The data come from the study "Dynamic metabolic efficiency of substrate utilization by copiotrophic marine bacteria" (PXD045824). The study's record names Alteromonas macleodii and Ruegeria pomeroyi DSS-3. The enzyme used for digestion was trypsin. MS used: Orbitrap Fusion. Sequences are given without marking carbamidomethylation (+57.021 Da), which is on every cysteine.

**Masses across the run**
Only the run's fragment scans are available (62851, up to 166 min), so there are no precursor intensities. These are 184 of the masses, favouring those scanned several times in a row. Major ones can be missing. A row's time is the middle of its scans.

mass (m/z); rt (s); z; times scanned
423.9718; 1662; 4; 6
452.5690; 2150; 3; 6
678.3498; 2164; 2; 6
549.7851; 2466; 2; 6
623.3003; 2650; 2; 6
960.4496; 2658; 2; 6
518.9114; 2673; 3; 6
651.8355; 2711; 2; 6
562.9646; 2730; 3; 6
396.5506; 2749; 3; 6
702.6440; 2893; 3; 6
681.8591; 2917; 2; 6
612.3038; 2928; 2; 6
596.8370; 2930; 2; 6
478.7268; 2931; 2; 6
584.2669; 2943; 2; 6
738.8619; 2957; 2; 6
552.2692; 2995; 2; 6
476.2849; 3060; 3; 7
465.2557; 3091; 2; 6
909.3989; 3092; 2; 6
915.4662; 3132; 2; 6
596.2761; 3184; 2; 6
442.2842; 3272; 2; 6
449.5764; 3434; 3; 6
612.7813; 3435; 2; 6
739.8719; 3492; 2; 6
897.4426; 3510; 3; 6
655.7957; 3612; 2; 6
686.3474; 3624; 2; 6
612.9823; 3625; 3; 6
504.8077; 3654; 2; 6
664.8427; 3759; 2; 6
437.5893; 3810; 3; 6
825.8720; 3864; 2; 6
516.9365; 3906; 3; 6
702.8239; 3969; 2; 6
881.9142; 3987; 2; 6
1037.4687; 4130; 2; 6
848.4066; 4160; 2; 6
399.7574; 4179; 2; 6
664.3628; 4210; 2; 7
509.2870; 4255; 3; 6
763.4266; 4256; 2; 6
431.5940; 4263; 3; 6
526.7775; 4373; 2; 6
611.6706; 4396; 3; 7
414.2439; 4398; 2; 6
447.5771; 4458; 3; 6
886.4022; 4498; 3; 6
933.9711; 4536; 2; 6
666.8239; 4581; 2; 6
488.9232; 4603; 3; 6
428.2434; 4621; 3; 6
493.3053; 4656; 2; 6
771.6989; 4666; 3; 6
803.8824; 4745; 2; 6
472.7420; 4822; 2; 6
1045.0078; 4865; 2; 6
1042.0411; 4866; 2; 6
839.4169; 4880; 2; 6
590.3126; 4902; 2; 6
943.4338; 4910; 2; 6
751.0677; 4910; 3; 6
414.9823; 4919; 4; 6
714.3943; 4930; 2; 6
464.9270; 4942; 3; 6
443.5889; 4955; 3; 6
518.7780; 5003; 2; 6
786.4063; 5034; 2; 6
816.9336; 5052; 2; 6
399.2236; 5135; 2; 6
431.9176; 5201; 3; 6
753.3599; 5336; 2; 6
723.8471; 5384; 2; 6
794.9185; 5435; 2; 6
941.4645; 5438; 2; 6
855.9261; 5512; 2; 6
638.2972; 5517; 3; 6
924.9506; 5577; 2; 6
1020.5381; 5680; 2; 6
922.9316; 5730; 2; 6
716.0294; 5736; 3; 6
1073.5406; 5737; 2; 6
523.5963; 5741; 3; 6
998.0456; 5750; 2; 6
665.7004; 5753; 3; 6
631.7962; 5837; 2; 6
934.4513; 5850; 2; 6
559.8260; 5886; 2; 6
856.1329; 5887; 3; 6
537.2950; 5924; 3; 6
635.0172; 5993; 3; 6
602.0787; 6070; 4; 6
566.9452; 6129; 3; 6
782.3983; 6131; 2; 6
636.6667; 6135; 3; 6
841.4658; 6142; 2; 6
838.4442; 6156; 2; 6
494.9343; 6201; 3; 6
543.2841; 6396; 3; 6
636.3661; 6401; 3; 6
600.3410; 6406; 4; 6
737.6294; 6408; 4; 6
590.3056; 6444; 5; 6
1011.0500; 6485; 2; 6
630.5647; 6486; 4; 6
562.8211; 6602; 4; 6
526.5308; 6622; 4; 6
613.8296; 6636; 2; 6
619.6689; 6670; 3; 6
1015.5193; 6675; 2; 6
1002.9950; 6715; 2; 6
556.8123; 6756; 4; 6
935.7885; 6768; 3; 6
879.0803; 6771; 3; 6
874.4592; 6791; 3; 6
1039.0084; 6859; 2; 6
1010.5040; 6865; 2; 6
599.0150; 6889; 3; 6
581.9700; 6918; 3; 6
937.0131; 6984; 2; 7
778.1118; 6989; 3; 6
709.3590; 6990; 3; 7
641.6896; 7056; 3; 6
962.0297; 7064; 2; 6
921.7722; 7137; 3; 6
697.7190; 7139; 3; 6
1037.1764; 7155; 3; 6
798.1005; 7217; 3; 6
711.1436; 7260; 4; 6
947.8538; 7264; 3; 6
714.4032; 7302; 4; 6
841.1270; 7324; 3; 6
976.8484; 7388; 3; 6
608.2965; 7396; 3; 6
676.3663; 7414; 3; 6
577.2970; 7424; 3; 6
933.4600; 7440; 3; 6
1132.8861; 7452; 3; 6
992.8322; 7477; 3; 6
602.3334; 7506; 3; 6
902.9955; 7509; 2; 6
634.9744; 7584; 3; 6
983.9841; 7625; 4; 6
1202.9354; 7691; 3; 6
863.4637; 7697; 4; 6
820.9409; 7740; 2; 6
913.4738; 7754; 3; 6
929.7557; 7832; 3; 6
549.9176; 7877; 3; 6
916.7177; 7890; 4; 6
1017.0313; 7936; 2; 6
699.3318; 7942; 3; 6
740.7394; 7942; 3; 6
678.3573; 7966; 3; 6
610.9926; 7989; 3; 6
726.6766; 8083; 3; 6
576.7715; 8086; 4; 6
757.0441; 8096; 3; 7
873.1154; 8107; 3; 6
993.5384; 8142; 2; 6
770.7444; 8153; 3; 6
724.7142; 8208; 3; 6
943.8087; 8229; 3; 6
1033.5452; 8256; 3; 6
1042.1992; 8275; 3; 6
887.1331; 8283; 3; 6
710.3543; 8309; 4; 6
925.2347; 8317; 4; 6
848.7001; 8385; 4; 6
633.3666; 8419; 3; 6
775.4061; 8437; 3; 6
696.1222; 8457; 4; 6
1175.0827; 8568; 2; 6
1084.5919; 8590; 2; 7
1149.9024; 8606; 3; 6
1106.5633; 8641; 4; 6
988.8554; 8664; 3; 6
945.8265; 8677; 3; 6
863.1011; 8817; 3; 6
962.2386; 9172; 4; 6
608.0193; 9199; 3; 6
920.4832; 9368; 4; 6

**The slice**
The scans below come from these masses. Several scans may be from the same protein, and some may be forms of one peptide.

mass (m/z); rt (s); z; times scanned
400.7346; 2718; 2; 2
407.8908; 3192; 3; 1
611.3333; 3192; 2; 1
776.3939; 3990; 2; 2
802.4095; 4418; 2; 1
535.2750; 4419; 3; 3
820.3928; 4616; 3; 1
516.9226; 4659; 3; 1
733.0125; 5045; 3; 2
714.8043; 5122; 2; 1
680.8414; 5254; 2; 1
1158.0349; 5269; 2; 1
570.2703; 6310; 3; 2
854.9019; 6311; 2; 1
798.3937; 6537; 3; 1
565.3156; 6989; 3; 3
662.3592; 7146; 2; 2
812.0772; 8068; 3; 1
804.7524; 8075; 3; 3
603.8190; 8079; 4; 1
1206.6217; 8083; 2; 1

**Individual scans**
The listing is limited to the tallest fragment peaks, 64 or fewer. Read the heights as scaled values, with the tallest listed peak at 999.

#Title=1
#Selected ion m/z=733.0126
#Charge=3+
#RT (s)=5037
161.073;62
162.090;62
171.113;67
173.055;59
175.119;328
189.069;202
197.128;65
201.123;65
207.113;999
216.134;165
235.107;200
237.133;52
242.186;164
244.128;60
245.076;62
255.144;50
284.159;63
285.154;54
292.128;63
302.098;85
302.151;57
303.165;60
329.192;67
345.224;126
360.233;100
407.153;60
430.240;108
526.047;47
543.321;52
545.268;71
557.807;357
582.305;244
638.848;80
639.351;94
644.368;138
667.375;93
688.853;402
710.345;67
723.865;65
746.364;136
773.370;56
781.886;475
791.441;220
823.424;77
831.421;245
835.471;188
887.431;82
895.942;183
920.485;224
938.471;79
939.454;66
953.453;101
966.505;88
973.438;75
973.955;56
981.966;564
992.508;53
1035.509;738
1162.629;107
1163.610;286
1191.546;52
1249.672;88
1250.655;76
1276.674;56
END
Rank 1: SFGDEVADFDNGRLNAEGKR 99%
Protein: Glutamate synthase, small subunit (gltD, Q5LLZ4)
Peak annotations: 207.113 = a2 | 981.966 = y18 2+ | 781.886 = y14 2+ | 688.853 = y12 2+ | 557.807 = y10 2+ | 175.119 = y1 | 831.421 = y15 2+ | 235.107 = b2 | 895.942 = y16 2+ | 746.364 = y13 2+ | 953.453 = y17 2+ | 360.233 = y3 | 302.098 = int(GDE) | 887.431 = y16-NH3 2+ | 171.113 = int(VA) | 292.128 = b3 | 245.076 = int(DE) | 407.153 = b4 | 173.055 = int(GD) | 773.370 = y14-NH3 2+
Apparently also in the isolation window: GMLKDEFTITGPR (2+, m/z 732.88): 189.069 = b2 | 302.151 = b3 | 329.192 = y3 | 430.240 = y4 | 543.321 = y5 | 644.368 = y6 | 791.441 = y7 | 920.485 = y8 | 1035.509 = b9 | 1163.610 = y10

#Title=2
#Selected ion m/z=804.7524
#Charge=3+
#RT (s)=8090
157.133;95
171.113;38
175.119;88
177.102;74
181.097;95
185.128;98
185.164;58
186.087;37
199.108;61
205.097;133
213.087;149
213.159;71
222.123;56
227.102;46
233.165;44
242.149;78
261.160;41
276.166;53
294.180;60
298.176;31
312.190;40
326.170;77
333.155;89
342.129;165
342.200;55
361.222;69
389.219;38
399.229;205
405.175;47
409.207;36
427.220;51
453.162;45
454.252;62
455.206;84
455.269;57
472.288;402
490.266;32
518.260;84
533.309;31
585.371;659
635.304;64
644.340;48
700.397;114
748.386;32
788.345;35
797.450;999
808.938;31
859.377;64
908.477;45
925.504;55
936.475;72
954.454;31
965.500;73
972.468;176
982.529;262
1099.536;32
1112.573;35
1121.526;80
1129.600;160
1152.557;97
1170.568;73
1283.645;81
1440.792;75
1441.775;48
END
Rank 1: ALGFEPEDLPTLFGQPDLPVTR 99%
Protein: Glutamate synthase, small subunit (gltD, Q5LLZ4)
Peak annotations: 797.450 = y7 | 585.371 = y5 | 472.288 = y4 | 982.529 = y9 | 399.229 = y7 2+ | 972.468 = b9 | 342.129 = int(PED) | 1129.600 = y10 | 213.087 = int(PD) | 205.097 = int(GF) | 700.397 = y6 | 185.128 = b2 | 1152.557 = b11-H2O | 181.097 = int(PT-H2O) | 157.133 = a2 | 333.155 = int(FGQ) | 175.119 = y1 | 518.260 = b5 | 1283.645 = b12 | 242.149 = b3 | 326.170 = int(DLP) | 1440.792 = y13 | 177.102 = int(GF-CO) | 1170.568 = b11 | 965.500 = y9-NH3 | 361.222 = a4 | 859.377 = b8 | 454.252 = y8-H2O 2+ | 199.108 = int(PT) | 294.180 = int(LPT-H2O) | 925.504 = y8 | 276.166 = y2 | 427.220 = int(DLPT) | 644.340 = int(PTLFGQ) | 227.102 = int(EP) | 908.477 = y8-NH3 | 233.165 = int(LF-CO) | 261.160 = int(LF) | 312.190 = int(LPT) | 389.219 = b4 | 171.113 = int(LG) | 186.087 = int(GQ) | 1112.573 = y10-NH3 | 490.266 = a5 | 298.176 = int(PVT) | 954.454 = b9-H2O

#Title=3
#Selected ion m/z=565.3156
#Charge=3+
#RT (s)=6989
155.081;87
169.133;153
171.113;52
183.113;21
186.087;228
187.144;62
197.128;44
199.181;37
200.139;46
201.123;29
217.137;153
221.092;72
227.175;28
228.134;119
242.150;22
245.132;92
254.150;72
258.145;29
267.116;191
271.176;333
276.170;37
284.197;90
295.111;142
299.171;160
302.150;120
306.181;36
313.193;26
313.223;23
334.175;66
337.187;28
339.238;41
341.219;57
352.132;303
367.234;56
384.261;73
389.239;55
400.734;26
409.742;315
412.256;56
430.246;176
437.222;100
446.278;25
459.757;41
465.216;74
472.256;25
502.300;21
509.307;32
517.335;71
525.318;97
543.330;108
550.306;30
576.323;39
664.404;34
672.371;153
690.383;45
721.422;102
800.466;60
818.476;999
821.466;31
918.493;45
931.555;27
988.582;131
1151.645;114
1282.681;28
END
Rank 1: AGGLLMYGIPGFKLEK 99%
Protein: Glutamate synthase, small subunit (gltD, Q5LLZ4)
Peak annotations: 818.476 = y7 | 271.176 = a4 | 409.742 = y7 2+ | 352.132 = int(MYG) | 186.087 = b3 | 430.246 = int(PGFK) | 299.171 = b4 | 672.371 = int(PGFKLE) | 988.582 = y9 | 302.150 = int(PGF) | 228.134 = int(GGL) | 1151.645 = y10 | 543.330 = int(PGFKL) | 721.422 = y6 | 284.197 = int(GLL) | 465.216 = int(LMYG) | 384.261 = a5 | 517.335 = y4 | 334.175 = int(YGI) | 800.466 = y7-H2O | 341.219 = int(GGLL) | 412.256 = b5 | 389.239 = y3 | 576.323 = y10 2+ | 664.404 = y5 | 258.145 = y2-H2O | 1282.681 = y11 | 931.555 = y8 | 400.734 = y7-H2O 2+ | 446.278 = int(GFKL)

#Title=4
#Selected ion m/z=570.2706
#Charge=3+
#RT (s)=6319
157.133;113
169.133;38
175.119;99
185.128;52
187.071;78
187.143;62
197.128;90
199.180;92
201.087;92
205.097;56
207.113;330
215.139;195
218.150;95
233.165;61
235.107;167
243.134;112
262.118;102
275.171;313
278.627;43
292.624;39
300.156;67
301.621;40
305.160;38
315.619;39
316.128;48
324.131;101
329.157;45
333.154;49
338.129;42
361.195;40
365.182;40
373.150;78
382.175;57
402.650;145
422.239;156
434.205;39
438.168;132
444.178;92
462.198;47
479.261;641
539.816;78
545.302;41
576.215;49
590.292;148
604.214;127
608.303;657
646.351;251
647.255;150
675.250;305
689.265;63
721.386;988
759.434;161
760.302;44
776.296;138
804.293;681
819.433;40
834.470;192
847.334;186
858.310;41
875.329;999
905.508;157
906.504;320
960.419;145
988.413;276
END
Rank 1: DGRDCAEAILEGFGAK 99%
Protein: Glutamate synthase, small subunit (gltD, Q5LLZ4)
Peak annotations: 875.329 = b8 | 721.386 = y7 | 804.293 = b7 | 608.303 = y6 | 479.261 = y5 | 275.171 = y3 | 675.250 = b6 | 988.413 = b9 | 215.139 = int(LE-CO) | 834.470 = y8 | 847.334 = a8 | 905.508 = y9 | 422.239 = y4 | 647.255 = a6 | 590.292 = y6-H2O | 402.650 = b7 2+ | 960.419 = a9 | 776.296 = a7 | 438.168 = b8 2+ | 604.214 = b5 | 157.133 = int(AI-CO) | 243.134 = int(LE) | 262.118 = int(GFG) | 218.150 = y2 | 444.178 = b4 | 201.087 = int(AE) | 187.071 = int(EG) | 300.156 = int(LEG) | 205.097 = int(GF) | 185.128 = int(AI) | 333.154 = int(GFGA) | 576.215 = a5 | 329.157 = b3 | 338.129 = b6 2+ | 858.310 = b8-NH3 | 361.195 = y7 2+

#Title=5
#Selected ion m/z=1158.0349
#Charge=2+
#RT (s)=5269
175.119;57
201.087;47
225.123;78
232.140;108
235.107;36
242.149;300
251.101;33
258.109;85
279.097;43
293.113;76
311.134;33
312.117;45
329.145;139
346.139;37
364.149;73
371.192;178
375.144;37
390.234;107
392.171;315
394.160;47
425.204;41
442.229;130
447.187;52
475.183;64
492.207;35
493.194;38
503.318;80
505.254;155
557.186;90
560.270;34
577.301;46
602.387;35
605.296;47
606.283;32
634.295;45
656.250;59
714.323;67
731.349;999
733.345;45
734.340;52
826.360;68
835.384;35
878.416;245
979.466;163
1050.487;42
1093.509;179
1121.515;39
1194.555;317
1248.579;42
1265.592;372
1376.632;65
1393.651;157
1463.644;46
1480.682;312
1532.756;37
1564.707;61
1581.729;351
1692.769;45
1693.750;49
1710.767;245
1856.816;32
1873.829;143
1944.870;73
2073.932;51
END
Rank 1: LQEAYETSQATNTFPEICGR 99%
Protein: Glutamate synthase, small subunit (gltD, Q5LLZ4)
Peak annotations: 731.349 = y6 | 1265.592 = y11 | 1581.729 = y14 | 1194.555 = y10 | 392.171 = y3 | 1480.682 = y13 | 242.149 = b2 | 878.416 = y7 | 1710.767 = y15 | 1093.509 = y9 | 371.192 = b3 | 979.466 = y8 | 1393.651 = y12 | 505.254 = y4 | 1873.829 = y16 | 329.145 = int(QEA) | 442.229 = b4 | 232.140 = y2 | 258.109 = int(QE) | 225.123 = b2-NH3 | 293.113 = int(YE) | 364.149 = int(EAY) | 1944.870 = y17 | 714.323 = y6-NH3 | 1376.632 = y12-NH3 | 1564.707 = y14-NH3 | 175.119 = y1 | 734.340 = b6 | 2073.932 = y18 | 1693.750 = y15-NH3 | 605.296 = b5 | 201.087 = int(EA) | 394.160 = int(YET) | 1463.644 = y13-NH3 | 577.301 = a5 | 1692.769 = y15-H2O | 634.295 = y5 | 425.204 = b4-NH3 | 1121.515 = b10 | 493.194 = int(EAYE) | 375.144 = y3-NH3 | 346.139 = int(EAY-H2O) | 235.107 = int(AY) | 492.207 = int(QEAY) | 835.384 = b7 | 311.134 = int(QEA-H2O) | 1856.816 = y16-NH3

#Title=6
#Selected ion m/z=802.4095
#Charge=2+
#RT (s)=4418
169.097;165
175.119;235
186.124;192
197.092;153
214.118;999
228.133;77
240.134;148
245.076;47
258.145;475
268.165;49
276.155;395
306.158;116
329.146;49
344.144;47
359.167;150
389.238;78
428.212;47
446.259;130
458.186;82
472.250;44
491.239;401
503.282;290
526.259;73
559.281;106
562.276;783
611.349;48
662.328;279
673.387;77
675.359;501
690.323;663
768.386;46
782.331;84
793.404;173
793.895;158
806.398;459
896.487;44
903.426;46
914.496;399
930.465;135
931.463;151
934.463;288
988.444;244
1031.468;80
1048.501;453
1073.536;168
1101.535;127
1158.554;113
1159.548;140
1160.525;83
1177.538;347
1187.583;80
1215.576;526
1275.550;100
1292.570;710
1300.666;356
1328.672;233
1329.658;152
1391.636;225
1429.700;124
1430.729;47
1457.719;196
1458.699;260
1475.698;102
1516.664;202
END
Rank 1: SRDLSMPGSGLGGIEK 99%
Protein: Glutamate synthase, small subunit (gltD, Q5LLZ4)
Peak annotations: 690.323 = b6 | 1215.576 = b13 | 258.145 = y2-H2O | 914.496 = y10 | 276.155 = y2 | 1300.666 = a14 | 503.282 = y5 | 662.328 = a6 | 988.444 = b10 | 1328.672 = b14 | 793.404 = precursor-H2O 2+ | 1073.536 = a11 | 793.895 = precursor-NH3 2+ | 359.167 = b3 | 1159.548 = b12 13C | 446.259 = y4 | 1101.535 = b11 | 1158.554 = b12 | 559.281 = b5 | 1187.583 = a13 | 389.238 = y3 | 228.133 = int(GLG) | 673.387 = y7 | 472.250 = b4 | 896.487 = y10-H2O
Apparently also in the isolation window: VNVDENQMIAGQMR (2+, m/z 802.88): 175.119 = y1 | 214.118 = b2 | 306.158 = y2 | 428.212 = b4 | 491.239 = y4 | 562.276 = y5 | 675.359 = y6 | 806.398 = y7 | 934.463 = y8 | 1048.501 = y9 | 1177.538 = y10 | 1292.570 = y11 | 1391.636 = y12

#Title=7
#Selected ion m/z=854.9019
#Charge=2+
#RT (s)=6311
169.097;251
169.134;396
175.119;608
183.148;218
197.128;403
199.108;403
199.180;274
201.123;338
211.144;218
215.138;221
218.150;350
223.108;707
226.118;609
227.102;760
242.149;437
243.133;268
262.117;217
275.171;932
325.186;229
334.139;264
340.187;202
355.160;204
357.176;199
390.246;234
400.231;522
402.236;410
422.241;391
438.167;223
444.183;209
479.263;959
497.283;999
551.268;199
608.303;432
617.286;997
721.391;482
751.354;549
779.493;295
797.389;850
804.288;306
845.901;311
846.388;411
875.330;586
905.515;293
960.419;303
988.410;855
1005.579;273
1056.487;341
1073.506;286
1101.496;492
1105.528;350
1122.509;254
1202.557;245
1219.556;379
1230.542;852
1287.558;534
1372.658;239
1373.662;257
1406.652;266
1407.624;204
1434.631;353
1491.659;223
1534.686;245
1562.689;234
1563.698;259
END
Same neutral mass as scan 4, in a different charge state and at about the same time. Shared peaks include that scan's b9, y2, y3, y4, y5, y6, y7 and y9.
Rank 1: DGRDCAEAILEGFGAK 99%
Protein: Glutamate synthase, small subunit (gltD, Q5LLZ4)
Peak annotations: 479.263 = y5 | 275.171 = y3 | 988.410 = b9 | 1230.542 = b11 | 797.389 = y15 2+ | 875.330 = b8 | 1287.558 = b12 | 1101.496 = b10 | 721.391 = y7 | 608.303 = y6 | 846.388 = precursor-NH3 2+ | 422.241 = y4 | 1434.631 = b13 | 218.150 = y2 | 201.123 = y2-NH3 | 845.901 = precursor-H2O 2+ | 804.288 = b7 | 960.419 = a9 | 905.515 = y9 | 1073.506 = a10 | 243.133 = int(LE) | 334.139 = int(EGF) | 1563.698 = b15 13C | 1534.686 = a15 | 1562.689 = b15 | 1491.659 = b14 | 438.167 = b8 2+ | 215.138 = int(LE-CO) | 262.117 = int(GFG) | 444.183 = b4

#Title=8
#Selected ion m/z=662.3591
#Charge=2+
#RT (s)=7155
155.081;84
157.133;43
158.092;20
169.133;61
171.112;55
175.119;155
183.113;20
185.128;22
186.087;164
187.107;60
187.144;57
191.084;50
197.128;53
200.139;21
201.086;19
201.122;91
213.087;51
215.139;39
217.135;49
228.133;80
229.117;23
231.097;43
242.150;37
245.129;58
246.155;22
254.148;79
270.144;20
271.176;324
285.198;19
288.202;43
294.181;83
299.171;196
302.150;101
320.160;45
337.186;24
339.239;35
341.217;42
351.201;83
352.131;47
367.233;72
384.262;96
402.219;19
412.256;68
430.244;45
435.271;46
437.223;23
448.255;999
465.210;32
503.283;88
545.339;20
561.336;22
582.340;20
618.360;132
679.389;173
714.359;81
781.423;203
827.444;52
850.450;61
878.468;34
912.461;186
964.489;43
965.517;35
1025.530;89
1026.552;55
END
Compared with scan 3, this peptide measures about 370.22 Da lighter. The peaks in common include that scan's b3, b4 and b5. Moved by the same mass: that scan's y5 to 294.181 (y2 here), y6 to 351.201 (y3 here), y7 to 448.255 (y4 here), y8 to 561.336 (y5 here), y9 to 618.360 (y6 here).
Rank 1: AGGLLMYGIPGFK 99%
Protein: Glutamate synthase, small subunit (gltD, Q5LLZ4)
Peak annotations: 448.255 = y4 | 271.176 = a4 | 781.423 = y7 | 299.171 = b4 | 912.461 = y8 | 186.087 = b3 | 618.360 = y6 | 302.150 = int(PGF) | 384.262 = a5 | 155.081 = int(PG) | 294.181 = y2 | 351.201 = y3 | 228.133 = int(GGL) | 412.256 = b5 | 245.129 = int(LM) | 171.112 = int(GL) | 217.135 = int(LM-CO) | 352.131 = int(MYG) | 430.244 = y4-H2O | 341.217 = int(GGLL) | 561.336 = y5 | 158.092 = a3
Apparently also in the isolation window: SMQTETIDLNGNPFFLR (3+, m/z 661.66): 175.119 = y1 | 288.202 = y2 | 435.271 = y3 | 582.340 = y4 | 679.389 = y5 | 850.450 = y7

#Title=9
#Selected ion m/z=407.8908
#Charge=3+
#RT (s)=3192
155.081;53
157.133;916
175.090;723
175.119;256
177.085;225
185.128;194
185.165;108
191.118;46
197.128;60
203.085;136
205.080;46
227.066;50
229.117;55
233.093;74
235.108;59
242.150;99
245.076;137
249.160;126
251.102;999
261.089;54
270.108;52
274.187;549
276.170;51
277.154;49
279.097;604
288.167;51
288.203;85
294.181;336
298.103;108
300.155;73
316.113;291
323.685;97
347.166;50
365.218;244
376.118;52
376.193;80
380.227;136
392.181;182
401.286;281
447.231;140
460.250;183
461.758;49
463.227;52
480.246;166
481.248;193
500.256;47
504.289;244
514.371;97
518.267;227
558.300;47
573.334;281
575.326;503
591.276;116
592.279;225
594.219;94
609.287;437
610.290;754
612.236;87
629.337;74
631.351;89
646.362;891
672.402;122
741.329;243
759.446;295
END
Rank 1: AIDYLAASNRK 99%
Protein: Glutamate synthase, small subunit (gltD, Q5LLZ4)
Peak annotations: 157.133 = a2 | 646.362 = y6 | 575.326 = y5 | 759.446 = y7 | 504.289 = y4 | 185.128 = b2 | 392.181 = int(IDY) | 380.227 = y7 2+ | 323.685 = y6 2+ | 300.155 = b3 | 288.167 = y5 2+ | 461.758 = y8 2+

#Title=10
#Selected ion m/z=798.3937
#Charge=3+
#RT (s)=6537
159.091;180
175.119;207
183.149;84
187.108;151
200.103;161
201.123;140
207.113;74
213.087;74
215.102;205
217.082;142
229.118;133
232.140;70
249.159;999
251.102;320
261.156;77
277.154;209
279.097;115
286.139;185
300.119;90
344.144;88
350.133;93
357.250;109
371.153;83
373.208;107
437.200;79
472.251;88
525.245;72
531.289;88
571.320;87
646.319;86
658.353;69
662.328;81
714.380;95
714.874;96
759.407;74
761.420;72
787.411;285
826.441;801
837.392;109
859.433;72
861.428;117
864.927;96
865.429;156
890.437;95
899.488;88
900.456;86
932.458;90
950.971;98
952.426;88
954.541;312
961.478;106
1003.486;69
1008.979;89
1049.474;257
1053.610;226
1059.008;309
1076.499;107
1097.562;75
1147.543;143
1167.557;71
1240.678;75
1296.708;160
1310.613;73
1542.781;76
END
Rank 1: YITDTAWDMGWVKPASPVAER 99%
Protein: Glutamate synthase, small subunit (gltD, Q5LLZ4)
Peak annotations: 249.159 = a2 | 826.441 = y8 | 954.541 = y9 | 1059.008 = y19 2+ | 1053.610 = y10 | 277.154 = b2 | 175.119 = y1 | 159.091 = immonium W | 1296.708 = y12 | 865.429 = y15 2+ 13C | 217.082 = int(TD) | 950.971 = y17 2+ | 864.927 = y15 2+ | 714.380 = y13 2+ | 571.320 = y5 | 900.456 = y16 2+ | 1542.781 = y14 | 658.353 = y6

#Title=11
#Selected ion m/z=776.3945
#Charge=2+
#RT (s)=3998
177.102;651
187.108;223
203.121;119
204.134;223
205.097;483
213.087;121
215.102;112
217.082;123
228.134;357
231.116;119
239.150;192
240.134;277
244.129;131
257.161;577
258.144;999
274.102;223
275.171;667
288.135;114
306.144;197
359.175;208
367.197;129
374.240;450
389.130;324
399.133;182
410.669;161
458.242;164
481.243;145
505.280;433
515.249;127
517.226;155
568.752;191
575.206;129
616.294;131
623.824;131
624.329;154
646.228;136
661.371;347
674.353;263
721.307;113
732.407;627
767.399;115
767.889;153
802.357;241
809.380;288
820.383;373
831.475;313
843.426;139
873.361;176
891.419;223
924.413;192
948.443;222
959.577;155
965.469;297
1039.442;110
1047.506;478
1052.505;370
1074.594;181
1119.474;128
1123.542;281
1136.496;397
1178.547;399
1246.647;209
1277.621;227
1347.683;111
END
Rank 1: GFTGDDKVAGVMVQK 99%
Protein: Glutamate synthase, small subunit (gltD, Q5LLZ4)
Peak annotations: 258.144 = y2-NH3 | 275.171 = y2 | 177.102 = a2 | 732.407 = y7 | 257.161 = y2-H2O | 205.097 = b2 | 1047.506 = b11 | 374.240 = y3 | 505.280 = y4 | 1178.547 = b12 | 820.383 = b8 | 228.134 = int(VQ) | 661.371 = y6 | 389.130 = int(TGDD) | 831.475 = y8 | 674.353 = y13 2+ | 1277.621 = b13 | 274.102 = int(TGD) | 891.419 = b9 | 948.443 = b10 | 1246.647 = y12 | 359.175 = int(MVQ) | 306.144 = b3 | 1074.594 = y10 | 458.242 = int(VMVQ) | 959.577 = y9 | 624.329 = y12 2+ 13C | 767.889 = precursor-NH3 2+ | 623.824 = y12 2+ | 244.129 = int(DK) | 575.206 = b6-H2O | 515.249 = b11-H2O 2+ | 203.121 = int(VM-CO) | 231.116 = int(VM) | 288.135 = b3-H2O | 721.307 = b7 | 1347.683 = y13
Apparently also in the isolation window: DVSEASGVSEMTVSR (2+, m/z 777.36): 215.102 = b2 | 809.380 = y7 | 965.469 = y9 | 1052.505 = y10 | 1123.542 = y11

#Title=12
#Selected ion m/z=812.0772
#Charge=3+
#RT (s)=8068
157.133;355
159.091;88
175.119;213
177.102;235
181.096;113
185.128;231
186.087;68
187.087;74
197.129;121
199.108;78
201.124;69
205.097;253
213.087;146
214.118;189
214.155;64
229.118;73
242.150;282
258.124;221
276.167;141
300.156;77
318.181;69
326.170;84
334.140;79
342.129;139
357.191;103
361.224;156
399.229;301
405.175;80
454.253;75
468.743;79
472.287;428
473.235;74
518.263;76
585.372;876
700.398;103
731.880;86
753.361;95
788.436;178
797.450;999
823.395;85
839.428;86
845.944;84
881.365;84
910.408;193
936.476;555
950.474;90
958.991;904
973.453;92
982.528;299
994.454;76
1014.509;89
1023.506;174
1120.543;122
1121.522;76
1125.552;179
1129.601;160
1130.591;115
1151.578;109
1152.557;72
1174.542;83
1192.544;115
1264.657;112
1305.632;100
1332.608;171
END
Against scan 2, this peptide measures about 21.97 Da heavier. Shared peaks include scan 2's y2, y4, y5, y6, y7, y7 2+, y9 and y10. Moved by the same mass: that scan's b8 to 881.365, b9 to 994.454, b11 to 1192.544, b12 to 1305.632.
Rank 1: ALGFEPEDLPTLFGQPDLPVTR + a sodium ion in place of a proton (+21.982 Da) (site open) 90%
Protein: Glutamate synthase, small subunit (gltD, Q5LLZ4)
Peak annotations: 797.450 = y7 | 958.991 = y17 2+ | 585.372 = y5 | 472.287 = y4 | 157.133 = a2 | 399.229 = y7 2+ | 982.528 = y9 | 242.150 = b3 | 205.097 = int(GF) | 177.102 = int(GF-CO) | 185.128 = b2 | 175.119 = y1 | 1125.552 = y20 2+ | 1023.506 = y18 2+ | 1129.601 = y10 | 213.087 = int(PD) | 276.167 = y2 | 197.129 = int(PV) | 1192.544 = b11 | 181.096 = int(PT-H2O) | 700.398 = y6 | 1305.632 = b12 | 950.474 = y17-NH3 2+ | 1014.509 = y18-H2O 2+ | 326.170 = int(PDL) | 881.365 = b8 | 845.944 = y15 2+ | 1174.542 = b11-H2O | 334.140 = int(GFE) | 199.108 = int(PT) | 518.263 = b5 | 994.454 = b9 | 454.253 = y8-H2O 2+ | 229.118 = int(DL) | 318.181 = int(LGF) | 201.124 = int(VT) | 186.087 = int(GQ) | 214.155 = a3

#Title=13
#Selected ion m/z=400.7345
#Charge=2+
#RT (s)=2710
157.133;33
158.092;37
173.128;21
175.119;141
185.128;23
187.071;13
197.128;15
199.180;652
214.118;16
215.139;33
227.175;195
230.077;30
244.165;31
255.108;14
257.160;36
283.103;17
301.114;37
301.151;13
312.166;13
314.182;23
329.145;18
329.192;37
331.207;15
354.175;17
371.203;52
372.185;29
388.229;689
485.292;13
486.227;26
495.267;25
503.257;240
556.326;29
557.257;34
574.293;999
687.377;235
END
Rank 1: LLADGGVR 99%
Protein: Glutamate synthase, small subunit (gltD, Q5LLZ4)
Peak annotations: 574.293 = y6 | 388.229 = y4 | 199.180 = a2 | 503.257 = y5 | 687.377 = y7 | 227.175 = b2 | 175.119 = y1 | 371.203 = y4-NH3 | 301.114 = int(ADGG) | 158.092 = y1-NH3 | 257.160 = y2-NH3 | 157.133 = int(LA-CO) | 230.077 = int(DGG) | 486.227 = y5-NH3 | 185.128 = int(LA) | 314.182 = y3-NH3 | 329.145 = int(DGGV) | 214.118 = int(GGV) | 331.207 = y3 | 187.071 = int(AD)

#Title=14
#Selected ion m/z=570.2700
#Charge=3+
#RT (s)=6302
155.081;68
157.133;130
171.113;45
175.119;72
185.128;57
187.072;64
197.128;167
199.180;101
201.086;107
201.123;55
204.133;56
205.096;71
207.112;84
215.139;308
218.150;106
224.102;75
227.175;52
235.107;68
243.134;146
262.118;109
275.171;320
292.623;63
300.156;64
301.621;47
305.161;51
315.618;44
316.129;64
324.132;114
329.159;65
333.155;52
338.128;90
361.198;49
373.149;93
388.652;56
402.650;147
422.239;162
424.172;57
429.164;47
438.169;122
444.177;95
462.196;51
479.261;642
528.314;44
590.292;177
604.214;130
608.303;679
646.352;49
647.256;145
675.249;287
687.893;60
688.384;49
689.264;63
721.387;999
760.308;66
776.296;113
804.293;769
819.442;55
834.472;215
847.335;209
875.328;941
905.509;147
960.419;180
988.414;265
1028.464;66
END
The same neutral mass as scan 7, in a different charge state and at about the same time. The peaks in common include scan 7's b9, y2, y3, y4, y5, y6, y7 and y9.
Rank 1: DGRDCAEAILEGFGAK 99%
Protein: Glutamate synthase, small subunit (gltD, Q5LLZ4)
Peak annotations: 721.387 = y7 | 875.328 = b8 | 804.293 = b7 | 608.303 = y6 | 479.261 = y5 | 275.171 = y3 | 215.139 = int(LE-CO) | 675.249 = b6 | 988.414 = b9 | 834.472 = y8 | 847.335 = a8 | 960.419 = a9 | 590.292 = y6-H2O | 422.239 = y4 | 402.650 = b7 2+ | 905.509 = y9 | 243.134 = int(LE) | 647.256 = a6 | 604.214 = b5 | 157.133 = int(AI-CO) | 438.169 = b8 2+ | 776.296 = a7 | 262.118 = int(GFG) | 201.086 = int(AE) | 218.150 = y2 | 199.180 = int(IL-CO) | 338.128 = b6 2+ | 205.096 = int(GF) | 329.159 = b3 | 187.072 = int(EG) | 300.156 = int(LEG) | 185.128 = int(AI) | 201.123 = y2-NH3 | 227.175 = int(IL) | 333.155 = int(GFGA) | 361.198 = y7 2+ | 429.164 = b8-H2O 2+

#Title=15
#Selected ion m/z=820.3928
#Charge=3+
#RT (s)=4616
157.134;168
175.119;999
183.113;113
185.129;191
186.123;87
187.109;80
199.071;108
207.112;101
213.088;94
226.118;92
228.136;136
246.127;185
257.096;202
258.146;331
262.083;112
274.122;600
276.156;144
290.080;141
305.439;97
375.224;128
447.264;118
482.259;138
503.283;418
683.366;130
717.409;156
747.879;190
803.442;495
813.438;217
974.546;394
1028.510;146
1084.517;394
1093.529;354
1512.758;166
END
Rank 1: LCEGNCVIEQSGHGTVTIGAVEK via the M+1 peak 80%; alternatively LCEGN[Deamidated]CVIEQSGHGTVTIGAVEK 10%
Deamidation and a 13C precursor both add about 1 Da.
Protein: Glutamate synthase, small subunit (gltD, Q5LLZ4)
Peak annotations for the leading candidate: 274.122 = b2 | 503.283 = y5 | 974.546 = y10 | 1084.517 = y21-NH3 2+ | 258.146 = y2-H2O | 813.438 = y16 2+ | 747.879 = y15-H2O 2+ | 246.127 = a2 | 1512.758 = y15 | 717.409 = y7 | 1028.510 = y20 2+ | 276.156 = y2 | 290.080 = int(CE) | 228.136 = int(GAV) | 683.366 = y14-H2O 2+ | 375.224 = y3

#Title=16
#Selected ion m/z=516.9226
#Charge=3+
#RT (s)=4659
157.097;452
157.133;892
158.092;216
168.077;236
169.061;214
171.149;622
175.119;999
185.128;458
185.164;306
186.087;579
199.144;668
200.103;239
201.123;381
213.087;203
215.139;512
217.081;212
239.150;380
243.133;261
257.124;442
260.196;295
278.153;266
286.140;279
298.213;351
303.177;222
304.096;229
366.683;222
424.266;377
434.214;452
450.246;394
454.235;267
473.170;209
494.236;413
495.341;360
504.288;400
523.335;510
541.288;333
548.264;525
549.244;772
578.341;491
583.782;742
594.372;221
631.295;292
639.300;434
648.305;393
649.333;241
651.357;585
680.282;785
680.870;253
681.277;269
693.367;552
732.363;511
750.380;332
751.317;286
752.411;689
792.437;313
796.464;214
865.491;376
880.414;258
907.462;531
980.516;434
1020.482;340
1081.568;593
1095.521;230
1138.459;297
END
Rank 1: VVVIGGGDTAMDCVR 99%
Protein: Glutamate synthase, small subunit (gltD, Q5LLZ4)
Peak annotations: 175.119 = y1 | 680.282 = y5 | 549.244 = y4 | 199.144 = b2 | 171.149 = a2 | 434.214 = y3 | 298.213 = b3 | 1138.459 = y11 | 751.317 = y6 | 158.092 = y1-NH3
Apparently also in the isolation window: VGQALTDLTFSNKR (3+, m/z 517.28): 157.097 = b2 | 504.288 = y4 | 651.357 = y5 | 865.491 = y7 | 980.516 = y8 | 1081.568 = y9

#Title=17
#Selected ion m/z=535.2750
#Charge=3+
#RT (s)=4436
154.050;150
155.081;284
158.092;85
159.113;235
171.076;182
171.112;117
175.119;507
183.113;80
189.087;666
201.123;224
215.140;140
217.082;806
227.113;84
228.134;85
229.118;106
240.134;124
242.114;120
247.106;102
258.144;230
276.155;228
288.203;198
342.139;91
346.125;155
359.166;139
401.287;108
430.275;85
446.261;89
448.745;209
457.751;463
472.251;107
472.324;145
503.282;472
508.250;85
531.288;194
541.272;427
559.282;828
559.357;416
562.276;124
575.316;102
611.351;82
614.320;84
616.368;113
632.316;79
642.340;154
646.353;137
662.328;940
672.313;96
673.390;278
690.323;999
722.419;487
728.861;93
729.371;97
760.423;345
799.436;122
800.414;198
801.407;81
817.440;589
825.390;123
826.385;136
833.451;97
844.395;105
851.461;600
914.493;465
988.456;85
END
Same neutral mass as scan 6, in a different charge state and at about the same time. The peaks in common include that scan's b5, b6, b10, y2, y4, y5, y7 and y10.
Rank 1: SRDLSMPGSGLGGIEK 99%
Protein: Glutamate synthase, small subunit (gltD, Q5LLZ4)
Peak annotations: 690.323 = b6 | 662.328 = a6 | 559.282 = b5 | 817.440 = y9 | 503.282 = y5 | 914.493 = y10 | 457.751 = y10 2+ | 541.272 = b5-H2O | 760.423 = y8 | 155.081 = int(PG) | 673.390 = y7 | 258.144 = y2-H2O | 276.155 = y2 | 201.123 = int(LS) | 448.745 = y10-H2O 2+ | 800.414 = y9-NH3 | 531.288 = a5 | 359.166 = b3 | 826.385 = b8-H2O | 799.436 = y9-H2O | 242.114 = int(PGS) | 171.112 = int(GL) | 616.368 = y6 | 472.251 = b4 | 229.118 = int(DL) | 844.395 = b8 | 672.313 = b6-H2O | 342.139 = b3-NH3 | 446.261 = y4 | 228.134 = int(GLG) | 988.456 = b10 | 227.113 = b2-NH3 | 614.320 = y13-H2O 2+ | 183.113 = int(LS-H2O)

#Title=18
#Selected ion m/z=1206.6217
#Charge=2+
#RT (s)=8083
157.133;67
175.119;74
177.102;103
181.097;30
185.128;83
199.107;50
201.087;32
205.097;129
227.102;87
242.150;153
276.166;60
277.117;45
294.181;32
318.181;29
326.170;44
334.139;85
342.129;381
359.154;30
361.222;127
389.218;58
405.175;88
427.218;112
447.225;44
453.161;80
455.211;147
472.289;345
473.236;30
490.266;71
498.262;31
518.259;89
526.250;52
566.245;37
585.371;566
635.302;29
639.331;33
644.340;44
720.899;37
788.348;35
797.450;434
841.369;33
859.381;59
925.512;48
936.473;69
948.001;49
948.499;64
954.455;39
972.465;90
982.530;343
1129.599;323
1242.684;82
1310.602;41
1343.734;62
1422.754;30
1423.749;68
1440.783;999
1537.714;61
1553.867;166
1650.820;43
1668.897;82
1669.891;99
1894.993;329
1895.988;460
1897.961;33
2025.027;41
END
Same neutral mass as scan 2, at another charge and at about the same time. Shared peaks include scan 2's y2, y4, y5, y7, y8, y9, y10 and y13.
Rank 1: ALGFEPEDLPTLFGQPDLPVTR 99%
Protein: Glutamate synthase, small subunit (gltD, Q5LLZ4)
Peak annotations: 1440.783 = y13 | 585.371 = y5 | 1895.988 = y17 13C | 797.450 = y7 | 342.129 = int(PED) | 472.289 = y4 | 982.530 = y9 | 1894.993 = y17 | 1129.599 = y10 | 1553.867 = y14 | 242.150 = b3 | 455.211 = int(PEDL) | 205.097 = int(GF) | 361.222 = a4 | 427.218 = int(DLPT) | 177.102 = int(GF-CO) | 1669.891 = y15 13C | 972.465 = b9 | 518.259 = b5 | 227.102 = int(EP) | 334.139 = int(GFE) | 185.128 = b2 | 1668.897 = y15 | 1242.684 = y11 | 175.119 = y1 | 490.266 = a5 | 1423.749 = y13-NH3 | 157.133 = a2 | 948.499 = y17 2+ 13C | 1343.734 = y12 | 276.166 = y2 | 859.381 = b8 | 389.218 = b4 | 199.107 = int(PT) | 948.001 = y17 2+ | 925.512 = y8 | 277.117 = int(FE) | 326.170 = int(DLP) | 644.340 = int(PTLFGQ) | 447.225 = int(LGFE) | 954.455 = b9-H2O | 720.899 = y13 2+ | 841.369 = b8-H2O | 181.097 = int(PT-H2O) | 318.181 = int(LGF)

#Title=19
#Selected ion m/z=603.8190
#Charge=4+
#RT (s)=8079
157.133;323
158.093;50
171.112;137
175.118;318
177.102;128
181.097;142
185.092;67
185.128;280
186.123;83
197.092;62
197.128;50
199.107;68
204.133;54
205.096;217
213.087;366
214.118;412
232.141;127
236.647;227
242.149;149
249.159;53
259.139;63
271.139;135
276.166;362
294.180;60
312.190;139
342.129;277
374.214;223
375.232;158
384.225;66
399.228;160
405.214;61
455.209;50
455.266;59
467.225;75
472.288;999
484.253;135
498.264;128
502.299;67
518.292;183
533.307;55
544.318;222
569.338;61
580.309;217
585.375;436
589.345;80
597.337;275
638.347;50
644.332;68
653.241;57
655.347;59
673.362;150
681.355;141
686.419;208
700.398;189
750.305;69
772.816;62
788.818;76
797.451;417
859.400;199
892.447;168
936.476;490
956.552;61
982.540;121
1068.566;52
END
The same neutral mass as scan 2, in a different charge state and at about the same time. Recurring here: scan 2's y1, y2, y4, y5, y6, y7, y7 2+ and y9.
Rank 1: ALGFEPEDLPTLFGQPDLPVTR 99%
Protein: Glutamate synthase, small subunit (gltD, Q5LLZ4)
Peak annotations: 472.288 = y4 | 585.375 = y5 | 797.451 = y7 | 213.087 = int(PD) | 276.166 = y2 | 157.133 = a2 | 175.118 = y1 | 185.128 = b2 | 342.129 = int(PED) | 236.647 = y4 2+ | 205.096 = int(GF) | 700.398 = y6 | 399.228 = y7 2+ | 375.232 = y3 | 242.149 = b3 | 181.097 = int(PT-H2O) | 312.190 = int(LPT) | 171.112 = int(LG) | 177.102 = int(GF-CO) | 982.540 = y9 | 199.107 = int(PT) | 185.092 = int(PD-CO) | 259.139 = y2-NH3 | 294.180 = int(LPT-H2O) | 455.266 = y4-NH3 | 158.093 = y1-NH3 | 197.128 = int(PV)

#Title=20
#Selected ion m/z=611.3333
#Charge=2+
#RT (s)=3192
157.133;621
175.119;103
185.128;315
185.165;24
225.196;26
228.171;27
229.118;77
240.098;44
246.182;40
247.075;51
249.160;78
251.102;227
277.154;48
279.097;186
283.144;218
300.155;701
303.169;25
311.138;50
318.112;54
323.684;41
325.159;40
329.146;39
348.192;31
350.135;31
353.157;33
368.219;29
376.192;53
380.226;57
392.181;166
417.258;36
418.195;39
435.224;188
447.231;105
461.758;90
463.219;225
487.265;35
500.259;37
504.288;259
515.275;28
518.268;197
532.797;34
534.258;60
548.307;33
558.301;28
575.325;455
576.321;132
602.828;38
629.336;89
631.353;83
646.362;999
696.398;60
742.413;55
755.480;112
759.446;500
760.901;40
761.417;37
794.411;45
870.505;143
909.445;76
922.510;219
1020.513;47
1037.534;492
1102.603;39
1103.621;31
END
The same neutral mass as scan 9, at another charge and at about the same time. The peaks in common include that scan's b3, y4, y5, y6, y6 2+, y7, y7 2+ and y8 2+.
Rank 1: AIDYLAASNRK 99%
Protein: Glutamate synthase, small subunit (gltD, Q5LLZ4)
Peak annotations: 646.362 = y6 | 300.155 = b3 | 157.133 = a2 | 759.446 = y7 | 1037.534 = y9 | 575.325 = y5 | 185.128 = b2 | 504.288 = y4 | 251.102 = int(DY-CO) | 463.219 = b4 | 922.510 = y8 | 435.224 = a4 | 279.097 = int(DY) | 392.181 = int(IDY) | 461.758 = y8 2+ | 249.160 = int(YL-CO) | 229.118 = int(ID) | 380.226 = y7 2+ | 742.413 = y7-NH3 | 277.154 = int(YL) | 1020.513 = y9-NH3 | 323.684 = y6 2+ | 417.258 = y3 | 487.265 = y4-NH3 | 348.192 = int(YLA)

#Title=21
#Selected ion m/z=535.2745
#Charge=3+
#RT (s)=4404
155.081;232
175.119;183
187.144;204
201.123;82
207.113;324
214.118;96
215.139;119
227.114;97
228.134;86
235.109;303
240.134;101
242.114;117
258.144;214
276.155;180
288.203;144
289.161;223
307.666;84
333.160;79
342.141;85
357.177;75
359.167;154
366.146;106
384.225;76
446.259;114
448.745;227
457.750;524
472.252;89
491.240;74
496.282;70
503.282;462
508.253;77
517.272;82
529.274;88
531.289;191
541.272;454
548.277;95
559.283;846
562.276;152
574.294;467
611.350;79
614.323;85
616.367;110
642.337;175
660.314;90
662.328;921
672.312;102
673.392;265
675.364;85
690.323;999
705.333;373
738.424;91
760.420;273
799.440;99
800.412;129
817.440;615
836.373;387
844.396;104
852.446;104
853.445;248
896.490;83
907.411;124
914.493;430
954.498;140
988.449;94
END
Same precursor as scan 17. Recurring here: scan 17's y4, y5, y6, y7, y8, y9, y10 and y10 2+.
Rank 1: SRDLSMPGSGLGGIEK 99%
Protein: Glutamate synthase, small subunit (gltD, Q5LLZ4)
Peak annotations: 690.323 = b6 | 662.328 = a6 | 559.283 = b5 | 817.440 = y9 | 457.750 = y10 2+ | 503.282 = y5 | 541.272 = b5-H2O | 914.493 = y10 | 760.420 = y8 | 673.392 = y7 | 155.081 = int(PG) | 448.745 = y10-H2O 2+ | 258.144 = y2-H2O | 531.289 = a5 | 276.155 = y2 | 359.167 = b3 | 800.412 = y9-NH3 | 242.114 = int(PGS) | 446.259 = y4 | 616.367 = y6 | 844.396 = b8 | 672.312 = b6-H2O | 227.114 = b2-NH3 | 988.449 = b10 | 472.252 = b4 | 529.274 = precursor-H2O 3+ | 228.134 = int(GLG) | 342.141 = b3-NH3 | 614.323 = y13-H2O 2+ | 896.490 = y10-H2O | 201.123 = int(LS) | 357.177 = int(GGIE)

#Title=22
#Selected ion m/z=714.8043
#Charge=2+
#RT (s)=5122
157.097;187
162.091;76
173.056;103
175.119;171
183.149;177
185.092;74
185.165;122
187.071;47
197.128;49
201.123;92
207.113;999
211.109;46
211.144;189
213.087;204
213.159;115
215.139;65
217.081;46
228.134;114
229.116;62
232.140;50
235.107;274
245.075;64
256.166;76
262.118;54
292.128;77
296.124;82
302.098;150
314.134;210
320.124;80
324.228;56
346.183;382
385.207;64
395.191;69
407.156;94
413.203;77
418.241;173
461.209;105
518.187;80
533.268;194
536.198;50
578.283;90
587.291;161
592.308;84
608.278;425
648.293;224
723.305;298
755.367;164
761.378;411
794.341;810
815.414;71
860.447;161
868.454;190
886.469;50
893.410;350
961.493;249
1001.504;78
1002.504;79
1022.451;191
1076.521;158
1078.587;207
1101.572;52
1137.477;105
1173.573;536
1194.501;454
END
Relative to scan 1, the neutral mass is about 768.42 Da lighter. Shared peaks include scan 1's b2, b3, b4 and y1.
Rank 1: SFGDEVADFDNGR 99%
Protein: Glutamate synthase, small subunit (gltD, Q5LLZ4)
Peak annotations: 207.113 = a2 | 794.341 = y7 | 1194.501 = y11 | 608.278 = y5 | 346.183 = y3 | 893.410 = y8 | 723.305 = y6 | 235.107 = b2 | 1022.451 = y9 | 175.119 = y1 | 302.098 = int(GDE) | 461.209 = y4 | 1137.477 = y10 | 173.056 = int(GD) | 407.156 = b4 | 201.123 = int(EV-CO) | 320.124 = int(FGD) | 518.187 = b5-H2O | 292.128 = b3 | 245.075 = int(DE) | 229.116 = int(EV) | 536.198 = b5 | 232.140 = y2 | 187.071 = int(AD) | 211.109 = int(EV-H2O) | 217.081 = int(DE-CO)
Apparently also in the isolation window: GVVPDTVLDDATAR (2+, m/z 714.87): 157.097 = b2 | 256.166 = b3 | 418.241 = y4 | 533.268 = y5 | 648.293 = y6 | 761.378 = y7 | 860.447 = y8 | 961.493 = y9 | 1076.521 = y10 | 1173.573 = y11

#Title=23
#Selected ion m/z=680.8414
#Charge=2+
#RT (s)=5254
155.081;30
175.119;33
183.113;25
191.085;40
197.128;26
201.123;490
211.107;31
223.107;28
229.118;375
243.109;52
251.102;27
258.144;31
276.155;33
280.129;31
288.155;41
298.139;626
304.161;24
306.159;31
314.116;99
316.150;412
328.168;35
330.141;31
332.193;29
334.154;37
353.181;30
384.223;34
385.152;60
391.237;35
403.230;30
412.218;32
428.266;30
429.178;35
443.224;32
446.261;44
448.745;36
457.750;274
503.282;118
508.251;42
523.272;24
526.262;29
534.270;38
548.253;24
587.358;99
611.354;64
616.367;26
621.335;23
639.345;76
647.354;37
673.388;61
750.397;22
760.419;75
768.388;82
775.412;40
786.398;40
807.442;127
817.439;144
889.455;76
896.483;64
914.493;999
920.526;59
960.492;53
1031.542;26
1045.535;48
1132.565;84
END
Against scan 21, this peptide measures about 243.13 Da lighter. Shared peaks include scan 21's y4, y5, y6, y7, y8, y9, y10 and y10 2+. Shifted by that mass: scan 21's b4 to 229.118 (b2 here), b5 to 316.150 (b3 here).
Rank 1: DLSMPGSGLGGIEK 99%
Protein: Glutamate synthase, small subunit (gltD, Q5LLZ4)
Peak annotations: 914.493 = y10 | 298.139 = b3-H2O | 201.123 = a2 | 316.150 = b3 | 229.118 = b2 | 457.750 = y10 2+ | 817.439 = y9 | 503.282 = y5 | 1132.565 = y12 | 760.419 = y8 | 896.483 = y10-H2O | 673.388 = y7 | 1045.535 = y11 | 446.261 = y4 | 288.155 = a3 | 448.745 = y10-H2O 2+ | 429.178 = b4-H2O | 276.155 = y2 | 412.218 = int(PGSGL) | 211.107 = b2-H2O | 258.144 = y2-H2O | 155.081 = int(PG) | 616.367 = y6 | 523.272 = y11 2+

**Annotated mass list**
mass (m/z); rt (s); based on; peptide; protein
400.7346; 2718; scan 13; LLADGGVR; gltD
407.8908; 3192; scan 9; AIDYLAASNRK; gltD
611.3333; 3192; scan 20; AIDYLAASNRK; gltD
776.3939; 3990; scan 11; GFTGDDKVAGVMVQK; gltD
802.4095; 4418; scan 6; SRDLSMPGSGLGGIEK; gltD
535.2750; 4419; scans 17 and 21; SRDLSMPGSGLGGIEK; gltD
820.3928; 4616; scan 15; LCEGNCVIEQSGHGTVTIGAVEK via the M+1 peak (uncertain); gltD
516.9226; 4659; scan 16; VVVIGGGDTAMDCVR; gltD
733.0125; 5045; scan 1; SFGDEVADFDNGRLNAEGKR; gltD
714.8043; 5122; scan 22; SFGDEVADFDNGR; gltD
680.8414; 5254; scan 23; DLSMPGSGLGGIEK; gltD
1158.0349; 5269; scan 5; LQEAYETSQATNTFPEICGR; gltD
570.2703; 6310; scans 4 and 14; DGRDCAEAILEGFGAK; gltD
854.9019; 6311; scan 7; DGRDCAEAILEGFGAK; gltD
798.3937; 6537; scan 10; YITDTAWDMGWVKPASPVAER; gltD
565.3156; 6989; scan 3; AGGLLMYGIPGFKLEK; gltD
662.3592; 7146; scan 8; AGGLLMYGIPGFK; gltD
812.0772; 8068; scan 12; ALGFEPEDLPTLFGQPDLPVTR + a sodium ion in place of a proton (+21.982 Da) (site open); gltD
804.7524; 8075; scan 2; ALGFEPEDLPTLFGQPDLPVTR; gltD
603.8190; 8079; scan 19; ALGFEPEDLPTLFGQPDLPVTR; gltD
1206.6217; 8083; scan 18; ALGFEPEDLPTLFGQPDLPVTR; gltD

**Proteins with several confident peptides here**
- Scans 1, 2, 3, 4, 5, 6, 7, 8, 9, 10, 11, 12, 13, 14, 15, 16, 17, 18, 19, 20, 21, 22 and 23: 15 peptides of Glutamate synthase, small subunit (gltD, Q5LLZ4). These scans cover residues 78-97, 104-147, 183-198, 207-214, 245-306, 352-366, 398-419 and 456-471 of its 477 residues.